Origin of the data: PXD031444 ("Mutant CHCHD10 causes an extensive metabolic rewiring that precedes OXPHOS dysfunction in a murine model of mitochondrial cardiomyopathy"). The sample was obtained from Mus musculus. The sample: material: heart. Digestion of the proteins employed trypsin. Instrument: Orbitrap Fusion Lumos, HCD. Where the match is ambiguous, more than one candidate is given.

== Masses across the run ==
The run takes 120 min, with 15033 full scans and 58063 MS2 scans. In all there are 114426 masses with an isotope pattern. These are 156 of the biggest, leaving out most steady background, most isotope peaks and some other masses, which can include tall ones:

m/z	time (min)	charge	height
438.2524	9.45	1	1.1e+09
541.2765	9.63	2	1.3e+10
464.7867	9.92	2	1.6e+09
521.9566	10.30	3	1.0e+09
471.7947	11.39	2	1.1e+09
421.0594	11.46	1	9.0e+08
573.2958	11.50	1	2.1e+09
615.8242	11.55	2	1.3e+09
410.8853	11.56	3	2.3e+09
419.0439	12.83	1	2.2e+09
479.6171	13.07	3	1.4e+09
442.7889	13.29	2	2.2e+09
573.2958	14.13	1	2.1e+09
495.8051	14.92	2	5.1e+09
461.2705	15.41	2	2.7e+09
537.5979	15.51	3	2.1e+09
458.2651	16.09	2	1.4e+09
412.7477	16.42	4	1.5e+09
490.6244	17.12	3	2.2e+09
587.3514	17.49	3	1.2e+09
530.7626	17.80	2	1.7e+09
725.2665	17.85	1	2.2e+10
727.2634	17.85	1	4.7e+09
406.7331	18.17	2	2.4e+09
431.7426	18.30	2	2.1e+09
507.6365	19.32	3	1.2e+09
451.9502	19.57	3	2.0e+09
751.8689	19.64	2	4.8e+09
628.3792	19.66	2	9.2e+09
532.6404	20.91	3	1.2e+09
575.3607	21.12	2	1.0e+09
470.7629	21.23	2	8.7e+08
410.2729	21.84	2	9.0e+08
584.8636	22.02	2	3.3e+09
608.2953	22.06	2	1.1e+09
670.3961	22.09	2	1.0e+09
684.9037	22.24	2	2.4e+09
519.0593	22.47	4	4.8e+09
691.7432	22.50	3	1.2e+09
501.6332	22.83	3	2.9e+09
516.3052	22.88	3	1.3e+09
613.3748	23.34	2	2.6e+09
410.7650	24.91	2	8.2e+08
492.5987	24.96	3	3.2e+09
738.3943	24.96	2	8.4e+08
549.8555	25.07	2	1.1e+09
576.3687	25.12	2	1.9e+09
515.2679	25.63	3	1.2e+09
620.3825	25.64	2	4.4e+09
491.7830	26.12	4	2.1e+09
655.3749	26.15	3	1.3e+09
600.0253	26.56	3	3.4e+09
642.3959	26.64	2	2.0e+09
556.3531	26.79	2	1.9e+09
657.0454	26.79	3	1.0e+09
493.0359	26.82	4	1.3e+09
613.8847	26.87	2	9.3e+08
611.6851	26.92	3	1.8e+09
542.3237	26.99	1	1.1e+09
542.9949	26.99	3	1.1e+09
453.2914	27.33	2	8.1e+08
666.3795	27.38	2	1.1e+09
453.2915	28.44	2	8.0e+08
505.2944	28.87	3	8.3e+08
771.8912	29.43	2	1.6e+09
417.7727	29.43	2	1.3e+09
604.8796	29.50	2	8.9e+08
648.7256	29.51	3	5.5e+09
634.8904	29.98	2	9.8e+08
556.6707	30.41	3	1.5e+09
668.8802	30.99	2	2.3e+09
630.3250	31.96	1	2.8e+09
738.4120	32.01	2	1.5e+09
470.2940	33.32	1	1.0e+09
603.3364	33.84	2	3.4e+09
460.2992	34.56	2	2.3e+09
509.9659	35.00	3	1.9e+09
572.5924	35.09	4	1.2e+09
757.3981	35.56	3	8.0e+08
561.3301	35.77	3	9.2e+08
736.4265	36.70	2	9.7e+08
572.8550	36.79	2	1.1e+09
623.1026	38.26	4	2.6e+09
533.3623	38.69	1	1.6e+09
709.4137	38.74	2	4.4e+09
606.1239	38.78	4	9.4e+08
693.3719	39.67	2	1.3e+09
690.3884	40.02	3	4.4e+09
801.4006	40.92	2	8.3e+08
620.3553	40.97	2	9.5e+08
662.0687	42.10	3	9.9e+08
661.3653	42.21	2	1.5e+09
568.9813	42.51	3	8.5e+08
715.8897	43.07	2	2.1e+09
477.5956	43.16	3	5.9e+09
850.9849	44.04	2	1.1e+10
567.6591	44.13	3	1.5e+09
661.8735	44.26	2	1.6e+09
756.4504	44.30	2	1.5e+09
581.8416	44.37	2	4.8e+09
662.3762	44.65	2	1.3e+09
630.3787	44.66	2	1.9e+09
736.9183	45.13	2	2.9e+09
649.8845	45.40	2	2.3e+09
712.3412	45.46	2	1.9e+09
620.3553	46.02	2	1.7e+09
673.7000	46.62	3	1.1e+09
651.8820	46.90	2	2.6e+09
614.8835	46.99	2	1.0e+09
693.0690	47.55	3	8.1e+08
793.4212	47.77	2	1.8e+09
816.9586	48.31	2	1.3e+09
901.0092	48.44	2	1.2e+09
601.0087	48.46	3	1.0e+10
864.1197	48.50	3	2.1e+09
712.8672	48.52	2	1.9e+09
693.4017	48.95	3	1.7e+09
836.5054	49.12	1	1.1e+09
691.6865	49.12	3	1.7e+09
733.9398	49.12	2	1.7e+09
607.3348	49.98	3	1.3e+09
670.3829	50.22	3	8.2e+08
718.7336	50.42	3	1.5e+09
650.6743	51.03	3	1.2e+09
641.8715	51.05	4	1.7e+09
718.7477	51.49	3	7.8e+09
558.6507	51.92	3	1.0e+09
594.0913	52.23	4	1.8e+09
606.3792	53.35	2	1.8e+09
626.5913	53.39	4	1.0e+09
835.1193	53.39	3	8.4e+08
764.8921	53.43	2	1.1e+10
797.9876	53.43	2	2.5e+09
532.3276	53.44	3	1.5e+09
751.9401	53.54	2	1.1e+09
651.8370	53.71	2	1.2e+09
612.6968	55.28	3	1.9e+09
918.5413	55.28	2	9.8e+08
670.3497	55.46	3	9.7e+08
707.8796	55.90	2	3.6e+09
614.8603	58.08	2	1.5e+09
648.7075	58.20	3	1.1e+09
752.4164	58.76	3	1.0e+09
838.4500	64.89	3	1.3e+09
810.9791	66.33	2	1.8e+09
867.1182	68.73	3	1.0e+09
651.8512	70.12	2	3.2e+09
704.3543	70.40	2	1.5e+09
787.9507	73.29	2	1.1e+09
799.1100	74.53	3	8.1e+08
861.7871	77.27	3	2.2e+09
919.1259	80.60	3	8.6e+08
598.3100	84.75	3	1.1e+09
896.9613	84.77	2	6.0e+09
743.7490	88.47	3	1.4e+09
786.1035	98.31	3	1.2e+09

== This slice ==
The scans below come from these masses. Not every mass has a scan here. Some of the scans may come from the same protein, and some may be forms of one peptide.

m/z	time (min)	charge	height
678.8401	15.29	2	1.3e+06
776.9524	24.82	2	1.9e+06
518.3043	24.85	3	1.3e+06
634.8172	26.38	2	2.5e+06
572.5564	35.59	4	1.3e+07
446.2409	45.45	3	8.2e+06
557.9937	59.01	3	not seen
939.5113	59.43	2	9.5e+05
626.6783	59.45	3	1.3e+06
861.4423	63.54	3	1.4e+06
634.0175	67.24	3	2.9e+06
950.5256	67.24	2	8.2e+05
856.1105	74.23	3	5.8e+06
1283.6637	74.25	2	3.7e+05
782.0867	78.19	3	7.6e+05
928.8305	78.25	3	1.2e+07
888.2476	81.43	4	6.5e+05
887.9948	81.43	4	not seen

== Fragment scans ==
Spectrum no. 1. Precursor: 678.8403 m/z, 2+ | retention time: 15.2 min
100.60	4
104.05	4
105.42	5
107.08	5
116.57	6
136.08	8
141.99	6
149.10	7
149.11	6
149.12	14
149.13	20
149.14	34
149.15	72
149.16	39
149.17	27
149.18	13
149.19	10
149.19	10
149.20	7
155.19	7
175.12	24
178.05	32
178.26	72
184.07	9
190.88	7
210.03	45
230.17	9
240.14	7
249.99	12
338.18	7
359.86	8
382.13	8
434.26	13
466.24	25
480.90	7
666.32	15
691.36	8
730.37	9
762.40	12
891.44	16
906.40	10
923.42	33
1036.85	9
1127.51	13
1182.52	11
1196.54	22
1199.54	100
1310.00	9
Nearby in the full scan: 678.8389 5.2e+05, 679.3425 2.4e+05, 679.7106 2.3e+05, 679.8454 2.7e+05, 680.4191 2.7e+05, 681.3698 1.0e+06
Match: (tmtpro)-EQEAEQYR, probability 99%
Source protein: GA-binding protein subunit beta-2 (Gabpb2, P81069)
Fragment annotation: y1+ = 175.12 | y2+ = 338.18 | y3+ = 466.24 | y5+ = 666.32 | y7+ = 923.42 | b1+ = 434.26 | b3+ = 691.36 | b4+ = 762.40 | b5+ = 891.44 | y7-NH3+ = 906.40 | imm(Y) = 136.08

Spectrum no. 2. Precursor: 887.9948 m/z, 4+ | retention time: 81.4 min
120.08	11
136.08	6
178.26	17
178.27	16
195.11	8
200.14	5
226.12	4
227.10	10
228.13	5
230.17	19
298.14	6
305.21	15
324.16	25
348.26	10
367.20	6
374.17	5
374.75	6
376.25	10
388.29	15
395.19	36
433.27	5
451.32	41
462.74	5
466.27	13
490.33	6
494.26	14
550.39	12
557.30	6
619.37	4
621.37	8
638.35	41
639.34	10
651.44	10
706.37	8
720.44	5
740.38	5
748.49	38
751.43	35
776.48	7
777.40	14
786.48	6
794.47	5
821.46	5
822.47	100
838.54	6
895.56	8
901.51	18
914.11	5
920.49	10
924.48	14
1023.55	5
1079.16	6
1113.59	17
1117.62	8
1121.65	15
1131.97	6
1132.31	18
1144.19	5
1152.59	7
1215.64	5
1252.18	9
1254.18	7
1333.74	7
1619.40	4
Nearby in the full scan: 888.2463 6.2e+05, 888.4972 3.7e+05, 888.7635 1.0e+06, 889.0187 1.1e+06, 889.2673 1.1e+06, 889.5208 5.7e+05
Match: (tmtpro)-AFDLAPPEAVPQQK(tmtpro)DPDPEFPTVK(tmtpro), probability 99%
Source protein: Phosphopentomutase (Pgm2, Q7TSV4)
Fragment annotation: y1+ = 451.32 | y2+ = 550.39 | y3+ = 651.44 | y4+ = 748.49 | y4++ = 374.75 | y5+ = 895.56 | y7+ = 1121.65 | y9+ = 1333.74 | y14++ = 1117.62 | b1+ = 376.25 | b3+ = 638.35 | b4+ = 751.43 | b5+ = 822.47 | b6-H2O+ = 901.51 | b18-H2O++ = 1254.18 | a1+ = 348.26 | a5+ = 794.47 | PP internal = 195.11 | PQ internal = 226.12 | PE internal = 227.10 | PEA internal = 298.14 | PPE internal = 324.16 | PEF internal = 374.17 | APPE internal = 395.19 | PPEAV internal = 494.26 | PQQK(tmtpro) internal = 786.48 | imm(F) = 120.08 | cleaved tag = 305.21

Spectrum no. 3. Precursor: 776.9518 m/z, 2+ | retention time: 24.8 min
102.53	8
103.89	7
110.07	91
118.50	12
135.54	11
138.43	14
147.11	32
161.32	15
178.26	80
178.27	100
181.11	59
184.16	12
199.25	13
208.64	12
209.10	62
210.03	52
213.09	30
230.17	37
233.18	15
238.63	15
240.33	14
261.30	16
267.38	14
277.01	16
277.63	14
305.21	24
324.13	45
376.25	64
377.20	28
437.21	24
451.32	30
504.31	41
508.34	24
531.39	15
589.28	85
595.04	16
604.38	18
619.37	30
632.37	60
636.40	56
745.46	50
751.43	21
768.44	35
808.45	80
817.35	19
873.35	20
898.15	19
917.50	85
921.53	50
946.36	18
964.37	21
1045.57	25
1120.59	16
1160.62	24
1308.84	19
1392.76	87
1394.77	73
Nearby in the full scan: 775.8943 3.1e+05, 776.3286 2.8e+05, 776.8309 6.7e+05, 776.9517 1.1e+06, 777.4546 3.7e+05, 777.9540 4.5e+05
Match: (tmtpro)-AQQLGDQGK(tmtpro), probability 99%
Source protein: Phosphopentomutase (Pgm2, Q7TSV4)
Fragment annotation: y1+ = 451.32 | y2+ = 508.34 | y3+ = 636.40 | y4+ = 751.43 | y5+ = 808.45 | y6+ = 921.53 | b1+ = 376.25 | b2+ = 504.31 | b3+ = 632.37 | b4+ = 745.46 | b6+ = 917.50 | b7+ = 1045.57 | y3-NH3+ = 619.37 | y8-NH3+ = 1160.62 | a3+ = 604.38 | parent-NH3++ = 768.44 | cleaved tag = 305.21

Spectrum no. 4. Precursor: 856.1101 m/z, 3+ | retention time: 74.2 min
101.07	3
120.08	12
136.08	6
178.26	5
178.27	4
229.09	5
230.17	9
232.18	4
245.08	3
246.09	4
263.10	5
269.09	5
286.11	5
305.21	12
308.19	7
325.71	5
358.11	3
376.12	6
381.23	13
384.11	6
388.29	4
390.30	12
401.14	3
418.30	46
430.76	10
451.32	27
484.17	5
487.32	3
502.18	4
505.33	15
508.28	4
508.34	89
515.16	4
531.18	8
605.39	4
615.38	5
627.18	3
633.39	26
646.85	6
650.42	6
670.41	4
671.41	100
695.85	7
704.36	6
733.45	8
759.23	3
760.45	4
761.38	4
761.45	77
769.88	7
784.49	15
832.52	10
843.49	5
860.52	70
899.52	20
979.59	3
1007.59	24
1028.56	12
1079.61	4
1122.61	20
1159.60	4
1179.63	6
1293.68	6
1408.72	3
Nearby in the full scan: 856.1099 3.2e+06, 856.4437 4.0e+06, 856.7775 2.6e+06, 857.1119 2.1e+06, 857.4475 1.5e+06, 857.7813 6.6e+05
Match: (tmtpro)-ISQQVFDGNNMEDIYGK(tmtpro), probability 99%
Source protein: Mannose-6-phosphate isomerase (Mpi, Q924M7)
Fragment annotation: y1+ = 451.32 | y2+ = 508.34 | y3+ = 671.41 | y4+ = 784.49 | y5+ = 899.52 | y6+ = 1028.56 | y7+ = 1159.60 | b1+ = 418.30 | b2+ = 505.33 | b3+ = 633.39 | b4+ = 761.45 | b5+ = 860.52 | b6+ = 1007.59 | b7+ = 1122.61 | b8+ = 1179.63 | b9+ = 1293.68 | b2-H2O+ = 487.32 | b3-H2O+ = 615.38 | b5-NH3+ = 843.49 | a1+ = 390.30 | a3+ = 605.39 | a4+ = 733.45 | a5+ = 832.52 | a6+ = 979.59 | NN internal = 229.09 | ED internal = 245.08 | NM internal = 246.09 | FD internal = 263.10 | GNN internal = 286.11 | MED-H2O internal = 358.11 | MED internal = 376.12 | DGNN internal = 401.14 | imm(Q) = 101.07 | imm(F) = 120.08 | imm(Y) = 136.08 | cleaved tag = 305.21

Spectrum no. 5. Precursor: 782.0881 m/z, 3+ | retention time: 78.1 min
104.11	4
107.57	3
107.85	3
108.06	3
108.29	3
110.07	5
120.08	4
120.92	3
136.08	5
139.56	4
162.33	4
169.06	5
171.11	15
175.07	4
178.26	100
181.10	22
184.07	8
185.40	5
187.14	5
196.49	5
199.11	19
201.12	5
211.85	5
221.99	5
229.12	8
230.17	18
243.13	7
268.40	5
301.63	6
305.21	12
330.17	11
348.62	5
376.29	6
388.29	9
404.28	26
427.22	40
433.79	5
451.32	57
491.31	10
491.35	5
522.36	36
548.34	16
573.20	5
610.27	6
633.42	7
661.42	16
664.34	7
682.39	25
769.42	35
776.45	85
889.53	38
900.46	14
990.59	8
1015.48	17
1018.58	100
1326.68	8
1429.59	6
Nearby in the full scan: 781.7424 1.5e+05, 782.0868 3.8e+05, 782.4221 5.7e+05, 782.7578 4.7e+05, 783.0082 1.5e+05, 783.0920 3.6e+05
Match: (tmtpro)-VSGIDLEPTIDMSC(cam)AK(tmtpro), probability 99%
Source protein: Prolyl 3-hydroxylase OGFOD1 (Ogfod1, Q3U0K8)
Fragment annotation: y1+ = 451.32 | y2+ = 522.36 | y3+ = 682.39 | y4+ = 769.42 | y5+ = 900.46 | y6+ = 1015.48 | y9+ = 1326.68 | b1+ = 404.28 | b2+ = 491.31 | b3+ = 548.34 | b4+ = 661.42 | b5+ = 776.45 | b6+ = 889.53 | b7+ = 1018.58 | a1+ = 376.29 | a4+ = 633.42 | a7+ = 990.59 | GI internal = 171.11 | PT-H2O internal = 181.10 | PT internal = 199.11 | ID-CO internal = 201.12 | ID internal = 229.12 | LE internal = 243.13 | TID internal = 330.17 | PTID internal = 427.22 | cleaved tag = 305.21

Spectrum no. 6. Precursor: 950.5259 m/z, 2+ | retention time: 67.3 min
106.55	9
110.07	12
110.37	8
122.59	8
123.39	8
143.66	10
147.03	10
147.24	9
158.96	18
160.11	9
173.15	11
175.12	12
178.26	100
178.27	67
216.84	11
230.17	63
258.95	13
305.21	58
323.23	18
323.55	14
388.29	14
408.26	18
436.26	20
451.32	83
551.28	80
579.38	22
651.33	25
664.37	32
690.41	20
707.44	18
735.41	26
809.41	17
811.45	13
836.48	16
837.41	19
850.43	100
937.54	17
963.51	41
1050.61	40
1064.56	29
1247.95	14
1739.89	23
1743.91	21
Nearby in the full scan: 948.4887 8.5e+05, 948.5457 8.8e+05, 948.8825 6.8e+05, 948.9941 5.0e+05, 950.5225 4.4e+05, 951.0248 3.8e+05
Match: (tmtpro)-MDLADLTEQQK(tmtpro), probability 99%
Source protein: Mitochondrial ribosome-associated GTPase 1 (Mtg1, Q8R2R6)
Fragment annotation: y1+ = 451.32 | y2+ = 579.38 | y3+ = 707.44 | y4+ = 836.48 | y5+ = 937.54 | y6+ = 1050.61 | b1+ = 436.26 | b2+ = 551.28 | b3+ = 664.37 | b4+ = 735.41 | b5+ = 850.43 | b6+ = 963.51 | b7+ = 1064.56 | y3-NH3+ = 690.41 | a1+ = 408.26 | cleaved tag = 305.21

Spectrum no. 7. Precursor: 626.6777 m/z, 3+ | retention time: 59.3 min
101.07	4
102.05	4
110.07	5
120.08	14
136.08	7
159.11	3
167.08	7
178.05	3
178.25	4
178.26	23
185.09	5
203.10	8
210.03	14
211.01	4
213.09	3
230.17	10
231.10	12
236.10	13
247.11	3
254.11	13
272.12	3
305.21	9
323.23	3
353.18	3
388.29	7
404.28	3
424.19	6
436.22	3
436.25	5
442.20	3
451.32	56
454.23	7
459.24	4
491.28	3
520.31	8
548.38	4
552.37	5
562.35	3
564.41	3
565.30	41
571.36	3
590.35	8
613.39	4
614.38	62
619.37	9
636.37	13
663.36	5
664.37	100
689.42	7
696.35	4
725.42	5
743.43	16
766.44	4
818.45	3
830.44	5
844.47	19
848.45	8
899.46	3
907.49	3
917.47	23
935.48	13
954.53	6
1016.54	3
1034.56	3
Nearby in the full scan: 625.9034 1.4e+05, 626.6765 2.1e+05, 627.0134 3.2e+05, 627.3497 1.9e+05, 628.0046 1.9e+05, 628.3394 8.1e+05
Match: (tmtpro)-MEVPSSVTEYK(tmtpro), probability 99%
Source protein: Mannose-6-phosphate isomerase (Mpi, Q924M7)
Fragment annotation: y1+ = 451.32 | y2+ = 614.38 | y3+ = 743.43 | y4+ = 844.47 | b1+ = 436.25 | b2+ = 565.30 | b3+ = 664.37 | b5+ = 848.45 | b6+ = 935.48 | b7+ = 1034.56 | y3-H2O+ = 725.42 | b5-H2O+ = 830.44 | b6-H2O+ = 917.47 | b7-H2O+ = 1016.54 | a3+ = 636.37 | a6+ = 907.49 | PS-H2O internal = 167.08 | PS internal = 185.09 | TE-CO internal = 203.10 | TE-H2O internal = 213.09 | TE internal = 231.10 | PSS-H2O internal = 254.11 | PSS internal = 272.12 | imm(E) = 102.05 | imm(Y) = 136.08 | cleaved tag = 305.21

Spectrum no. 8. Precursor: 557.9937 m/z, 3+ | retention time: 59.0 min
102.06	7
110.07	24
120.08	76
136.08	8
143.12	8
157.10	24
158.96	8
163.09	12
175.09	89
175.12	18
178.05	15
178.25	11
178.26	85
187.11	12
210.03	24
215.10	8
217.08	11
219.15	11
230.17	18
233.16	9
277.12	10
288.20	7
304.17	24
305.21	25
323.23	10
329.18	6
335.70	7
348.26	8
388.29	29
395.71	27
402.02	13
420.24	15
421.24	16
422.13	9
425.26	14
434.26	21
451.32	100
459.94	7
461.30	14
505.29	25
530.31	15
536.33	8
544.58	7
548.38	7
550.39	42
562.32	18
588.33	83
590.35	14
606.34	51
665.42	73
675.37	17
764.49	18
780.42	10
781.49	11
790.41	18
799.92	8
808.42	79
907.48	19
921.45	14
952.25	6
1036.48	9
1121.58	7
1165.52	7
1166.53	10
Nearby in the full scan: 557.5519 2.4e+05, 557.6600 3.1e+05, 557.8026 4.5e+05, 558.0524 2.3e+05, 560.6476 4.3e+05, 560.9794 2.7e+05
Match: not identified

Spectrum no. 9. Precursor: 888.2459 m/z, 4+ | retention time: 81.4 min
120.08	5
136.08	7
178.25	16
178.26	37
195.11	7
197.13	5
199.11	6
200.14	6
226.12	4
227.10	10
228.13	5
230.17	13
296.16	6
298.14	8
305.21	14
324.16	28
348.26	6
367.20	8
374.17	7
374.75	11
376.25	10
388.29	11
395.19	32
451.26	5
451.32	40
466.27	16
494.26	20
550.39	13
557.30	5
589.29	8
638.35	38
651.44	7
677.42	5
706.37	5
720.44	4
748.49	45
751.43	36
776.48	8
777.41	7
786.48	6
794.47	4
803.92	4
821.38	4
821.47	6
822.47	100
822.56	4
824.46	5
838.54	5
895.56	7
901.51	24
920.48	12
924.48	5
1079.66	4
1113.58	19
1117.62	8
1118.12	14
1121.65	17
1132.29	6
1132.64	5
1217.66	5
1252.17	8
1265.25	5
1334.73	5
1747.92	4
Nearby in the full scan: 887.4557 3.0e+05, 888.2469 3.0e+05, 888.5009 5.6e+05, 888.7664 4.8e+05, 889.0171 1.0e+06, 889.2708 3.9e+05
Match: (tmtpro)-AFDLAPPEAVPQQK(tmtpro)DPDPEFPTVK(tmtpro) at M+1, probability 90%
Source protein: Phosphopentomutase (Pgm2, Q7TSV4)
Fragment annotation: y1+ = 451.32 | y2+ = 550.39 | y3+ = 651.44 | y4+ = 748.49 | y4++ = 374.75 | y5+ = 895.56 | y7+ = 1121.65 | y14++ = 1117.62 | b1+ = 376.25 | b3+ = 638.35 | b4+ = 751.43 | b5+ = 822.47 | b6-H2O+ = 901.51 | a1+ = 348.26 | a5+ = 794.47 | PP internal = 195.11 | VP internal = 197.13 | PT internal = 199.11 | PQ internal = 226.12 | PE internal = 227.10 | PEA internal = 298.14 | PPE internal = 324.16 | PEF internal = 374.17 | APPE internal = 395.19 | PPEAV internal = 494.26 | PQQK(tmtpro) internal = 786.48 | imm(F) = 120.08 | cleaved tag = 305.21 | y14++ M+1 = 1118.12

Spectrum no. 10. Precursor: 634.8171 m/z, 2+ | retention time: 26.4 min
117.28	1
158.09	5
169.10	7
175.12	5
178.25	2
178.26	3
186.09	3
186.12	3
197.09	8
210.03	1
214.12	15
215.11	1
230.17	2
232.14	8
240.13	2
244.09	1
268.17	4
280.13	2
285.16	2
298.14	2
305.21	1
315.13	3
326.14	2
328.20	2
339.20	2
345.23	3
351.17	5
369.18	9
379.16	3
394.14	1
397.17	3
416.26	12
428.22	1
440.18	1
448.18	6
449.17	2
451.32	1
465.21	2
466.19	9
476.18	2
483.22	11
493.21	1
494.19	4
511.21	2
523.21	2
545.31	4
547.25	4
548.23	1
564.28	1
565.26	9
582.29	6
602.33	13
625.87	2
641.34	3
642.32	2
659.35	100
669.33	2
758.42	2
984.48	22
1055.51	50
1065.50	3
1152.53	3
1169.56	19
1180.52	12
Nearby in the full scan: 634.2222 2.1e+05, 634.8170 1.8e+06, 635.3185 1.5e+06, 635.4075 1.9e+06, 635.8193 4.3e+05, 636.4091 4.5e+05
Match: no confident match

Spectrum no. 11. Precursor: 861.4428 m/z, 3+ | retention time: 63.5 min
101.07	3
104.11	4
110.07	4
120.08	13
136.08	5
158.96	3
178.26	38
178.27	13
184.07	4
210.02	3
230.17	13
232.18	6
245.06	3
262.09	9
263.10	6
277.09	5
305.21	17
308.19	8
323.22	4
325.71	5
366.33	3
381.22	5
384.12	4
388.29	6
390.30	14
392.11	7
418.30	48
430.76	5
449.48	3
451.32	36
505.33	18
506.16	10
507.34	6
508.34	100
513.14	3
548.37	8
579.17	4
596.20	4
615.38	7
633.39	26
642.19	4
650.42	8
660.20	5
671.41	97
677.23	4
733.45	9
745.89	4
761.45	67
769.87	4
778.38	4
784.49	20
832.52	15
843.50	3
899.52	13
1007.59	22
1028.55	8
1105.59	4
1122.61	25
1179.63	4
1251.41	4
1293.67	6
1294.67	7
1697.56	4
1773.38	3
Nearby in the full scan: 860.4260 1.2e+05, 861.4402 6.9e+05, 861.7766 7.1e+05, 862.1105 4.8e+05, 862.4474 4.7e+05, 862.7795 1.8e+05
Compared with scan 4, this peptide measures about 16.00 Da heavier. Shared peaks include that scan's b8+, b9+, y1+, y2+, y3+, y4+, y5+ and y6+.
Match: (tmtpro)-ISQQVFDGNNM(ox)EDIYGK(tmtpro), probability 99%
Source protein: Mannose-6-phosphate isomerase (Mpi, Q924M7)
Fragment annotation: y1+ = 451.32 | y2+ = 508.34 | y3+ = 671.41 | y4+ = 784.49 | y5+ = 899.52 | y6+ = 1028.55 | b1+ = 418.30 | b2+ = 505.33 | b3+ = 633.39 | b4+ = 761.45 | b6+ = 1007.59 | b7+ = 1122.61 | b8+ = 1179.63 | b9+ = 1293.67 | b3-H2O+ = 615.38 | b5-NH3+ = 843.50 | b7-NH3+ = 1105.59 | a1+ = 390.30 | a4+ = 733.45 | NM(ox) internal = 262.09 | FD internal = 263.10 | M(ox)E internal = 277.09 | M(ox)ED internal = 392.11 | NM(ox)ED internal = 506.16 | imm(Q) = 101.07 | imm(F) = 120.08 | imm(Y) = 136.08 | cleaved tag = 305.21 | b9+ M+1 = 1294.67

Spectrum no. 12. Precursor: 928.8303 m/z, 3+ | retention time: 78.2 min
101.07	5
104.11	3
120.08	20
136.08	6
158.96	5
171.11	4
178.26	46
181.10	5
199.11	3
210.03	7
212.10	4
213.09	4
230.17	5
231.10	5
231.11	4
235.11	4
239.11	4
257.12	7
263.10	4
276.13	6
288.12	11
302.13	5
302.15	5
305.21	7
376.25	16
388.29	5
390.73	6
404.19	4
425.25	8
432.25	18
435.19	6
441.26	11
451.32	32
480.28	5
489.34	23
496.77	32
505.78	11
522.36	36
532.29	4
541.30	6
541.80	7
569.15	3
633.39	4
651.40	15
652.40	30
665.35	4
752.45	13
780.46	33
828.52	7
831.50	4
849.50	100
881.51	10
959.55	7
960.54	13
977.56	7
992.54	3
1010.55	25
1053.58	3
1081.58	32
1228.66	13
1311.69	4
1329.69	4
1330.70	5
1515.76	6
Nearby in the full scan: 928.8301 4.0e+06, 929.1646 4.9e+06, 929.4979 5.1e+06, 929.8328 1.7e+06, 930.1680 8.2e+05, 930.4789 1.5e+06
Match: none found

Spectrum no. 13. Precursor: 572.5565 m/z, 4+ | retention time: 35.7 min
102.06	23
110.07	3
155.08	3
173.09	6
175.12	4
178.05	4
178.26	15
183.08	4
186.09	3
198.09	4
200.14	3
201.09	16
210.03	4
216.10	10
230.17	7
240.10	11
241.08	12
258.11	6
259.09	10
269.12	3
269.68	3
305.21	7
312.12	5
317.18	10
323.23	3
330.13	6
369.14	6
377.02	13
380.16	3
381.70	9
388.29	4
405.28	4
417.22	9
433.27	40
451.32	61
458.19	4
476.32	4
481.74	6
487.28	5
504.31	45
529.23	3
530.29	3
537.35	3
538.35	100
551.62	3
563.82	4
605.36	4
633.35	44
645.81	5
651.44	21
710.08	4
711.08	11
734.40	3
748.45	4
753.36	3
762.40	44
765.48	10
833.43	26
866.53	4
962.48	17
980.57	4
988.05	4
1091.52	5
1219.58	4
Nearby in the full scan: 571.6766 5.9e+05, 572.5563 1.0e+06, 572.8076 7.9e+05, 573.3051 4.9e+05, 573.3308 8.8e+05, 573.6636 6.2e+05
Match: (tmtpro)-QAEEAEEQSNTNLSK(tmtpro) at M+1, probability 90%
Source protein: Myosin-2 (Myh2, G3UW82)
Fragment annotation: y1+ = 451.32 | y2+ = 538.35 | y2++ = 269.68 | y3+ = 651.44 | y4+ = 765.48 | y5+ = 866.53 | y6+ = 980.57 | b1+ = 433.27 | b2+ = 504.31 | b3+ = 633.35 | b4+ = 762.40 | b5+ = 833.43 | b6+ = 962.48 | b7+ = 1091.52 | b8+ = 1219.58 | y4-NH3+ = 748.45 | b2-NH3+ = 487.28 | a1+ = 405.28 | a2+ = 476.32 | a3+ = 605.36 | a4+ = 734.40 | AE-CO internal = 173.09 | AE-H2O internal = 183.08 | QS-H2O internal = 198.09 | AE internal = 201.09 | QS internal = 216.10 | EQ-H2O internal = 240.10 | EE-H2O internal = 241.08 | EQ internal = 258.11 | EE internal = 259.09 | AEE-H2O internal = 312.12 | AEE internal = 330.13 | AEEQ internal = 458.19 | imm(E) = 102.06 | cleaved tag = 305.21

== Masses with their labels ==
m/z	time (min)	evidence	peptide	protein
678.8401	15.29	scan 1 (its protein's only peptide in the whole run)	(tmtpro)-EQEAEQYR	Gabpb2 (rests on one peptide)
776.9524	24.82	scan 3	(tmtpro)-AQQLGDQGK(tmtpro)	Pgm2
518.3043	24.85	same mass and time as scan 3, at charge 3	(tmtpro)-AQQLGDQGK(tmtpro)	Pgm2
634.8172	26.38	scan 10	unlabelled	-
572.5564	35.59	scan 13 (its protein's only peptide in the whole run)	(tmtpro)-QAEEAEEQSNTNLSK(tmtpro) at M+1	Myh2 (rests on one peptide)
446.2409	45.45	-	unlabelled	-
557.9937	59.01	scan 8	unlabelled	-
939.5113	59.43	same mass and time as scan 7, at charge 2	(tmtpro)-MEVPSSVTEYK(tmtpro)	Mpi
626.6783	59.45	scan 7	(tmtpro)-MEVPSSVTEYK(tmtpro)	Mpi
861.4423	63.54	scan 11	(tmtpro)-ISQQVFDGNNM(ox)EDIYGK(tmtpro)	Mpi
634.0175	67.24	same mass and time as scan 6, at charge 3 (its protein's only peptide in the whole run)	(tmtpro)-MDLADLTEQQK(tmtpro)	Mtg1 (rests on one peptide)
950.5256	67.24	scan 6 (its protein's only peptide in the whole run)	(tmtpro)-MDLADLTEQQK(tmtpro)	Mtg1 (rests on one peptide)
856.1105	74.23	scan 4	(tmtpro)-ISQQVFDGNNMEDIYGK(tmtpro)	Mpi
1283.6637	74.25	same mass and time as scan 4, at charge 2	(tmtpro)-ISQQVFDGNNMEDIYGK(tmtpro)	Mpi
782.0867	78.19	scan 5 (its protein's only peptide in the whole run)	(tmtpro)-VSGIDLEPTIDMSC(cam)AK(tmtpro)	Ogfod1 (rests on one peptide)
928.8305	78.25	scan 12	unlabelled	-
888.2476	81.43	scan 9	(tmtpro)-AFDLAPPEAVPQQK(tmtpro)DPDPEFPTVK(tmtpro) at M+1	Pgm2
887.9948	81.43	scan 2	(tmtpro)-AFDLAPPEAVPQQK(tmtpro)DPDPEFPTVK(tmtpro)	Pgm2

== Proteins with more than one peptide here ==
- Scans 2, 3 and 9: 2 peptides of Phosphopentomutase (Pgm2, Q7TSV4). These scans cover residues 277-300 and 417-425 of its 620 residues.
- Scans 4, 7 and 11: 2 peptides of Mannose-6-phosphate isomerase (Mpi, Q924M7). These scans cover residues 220-236 and 350-360 of its 423 residues.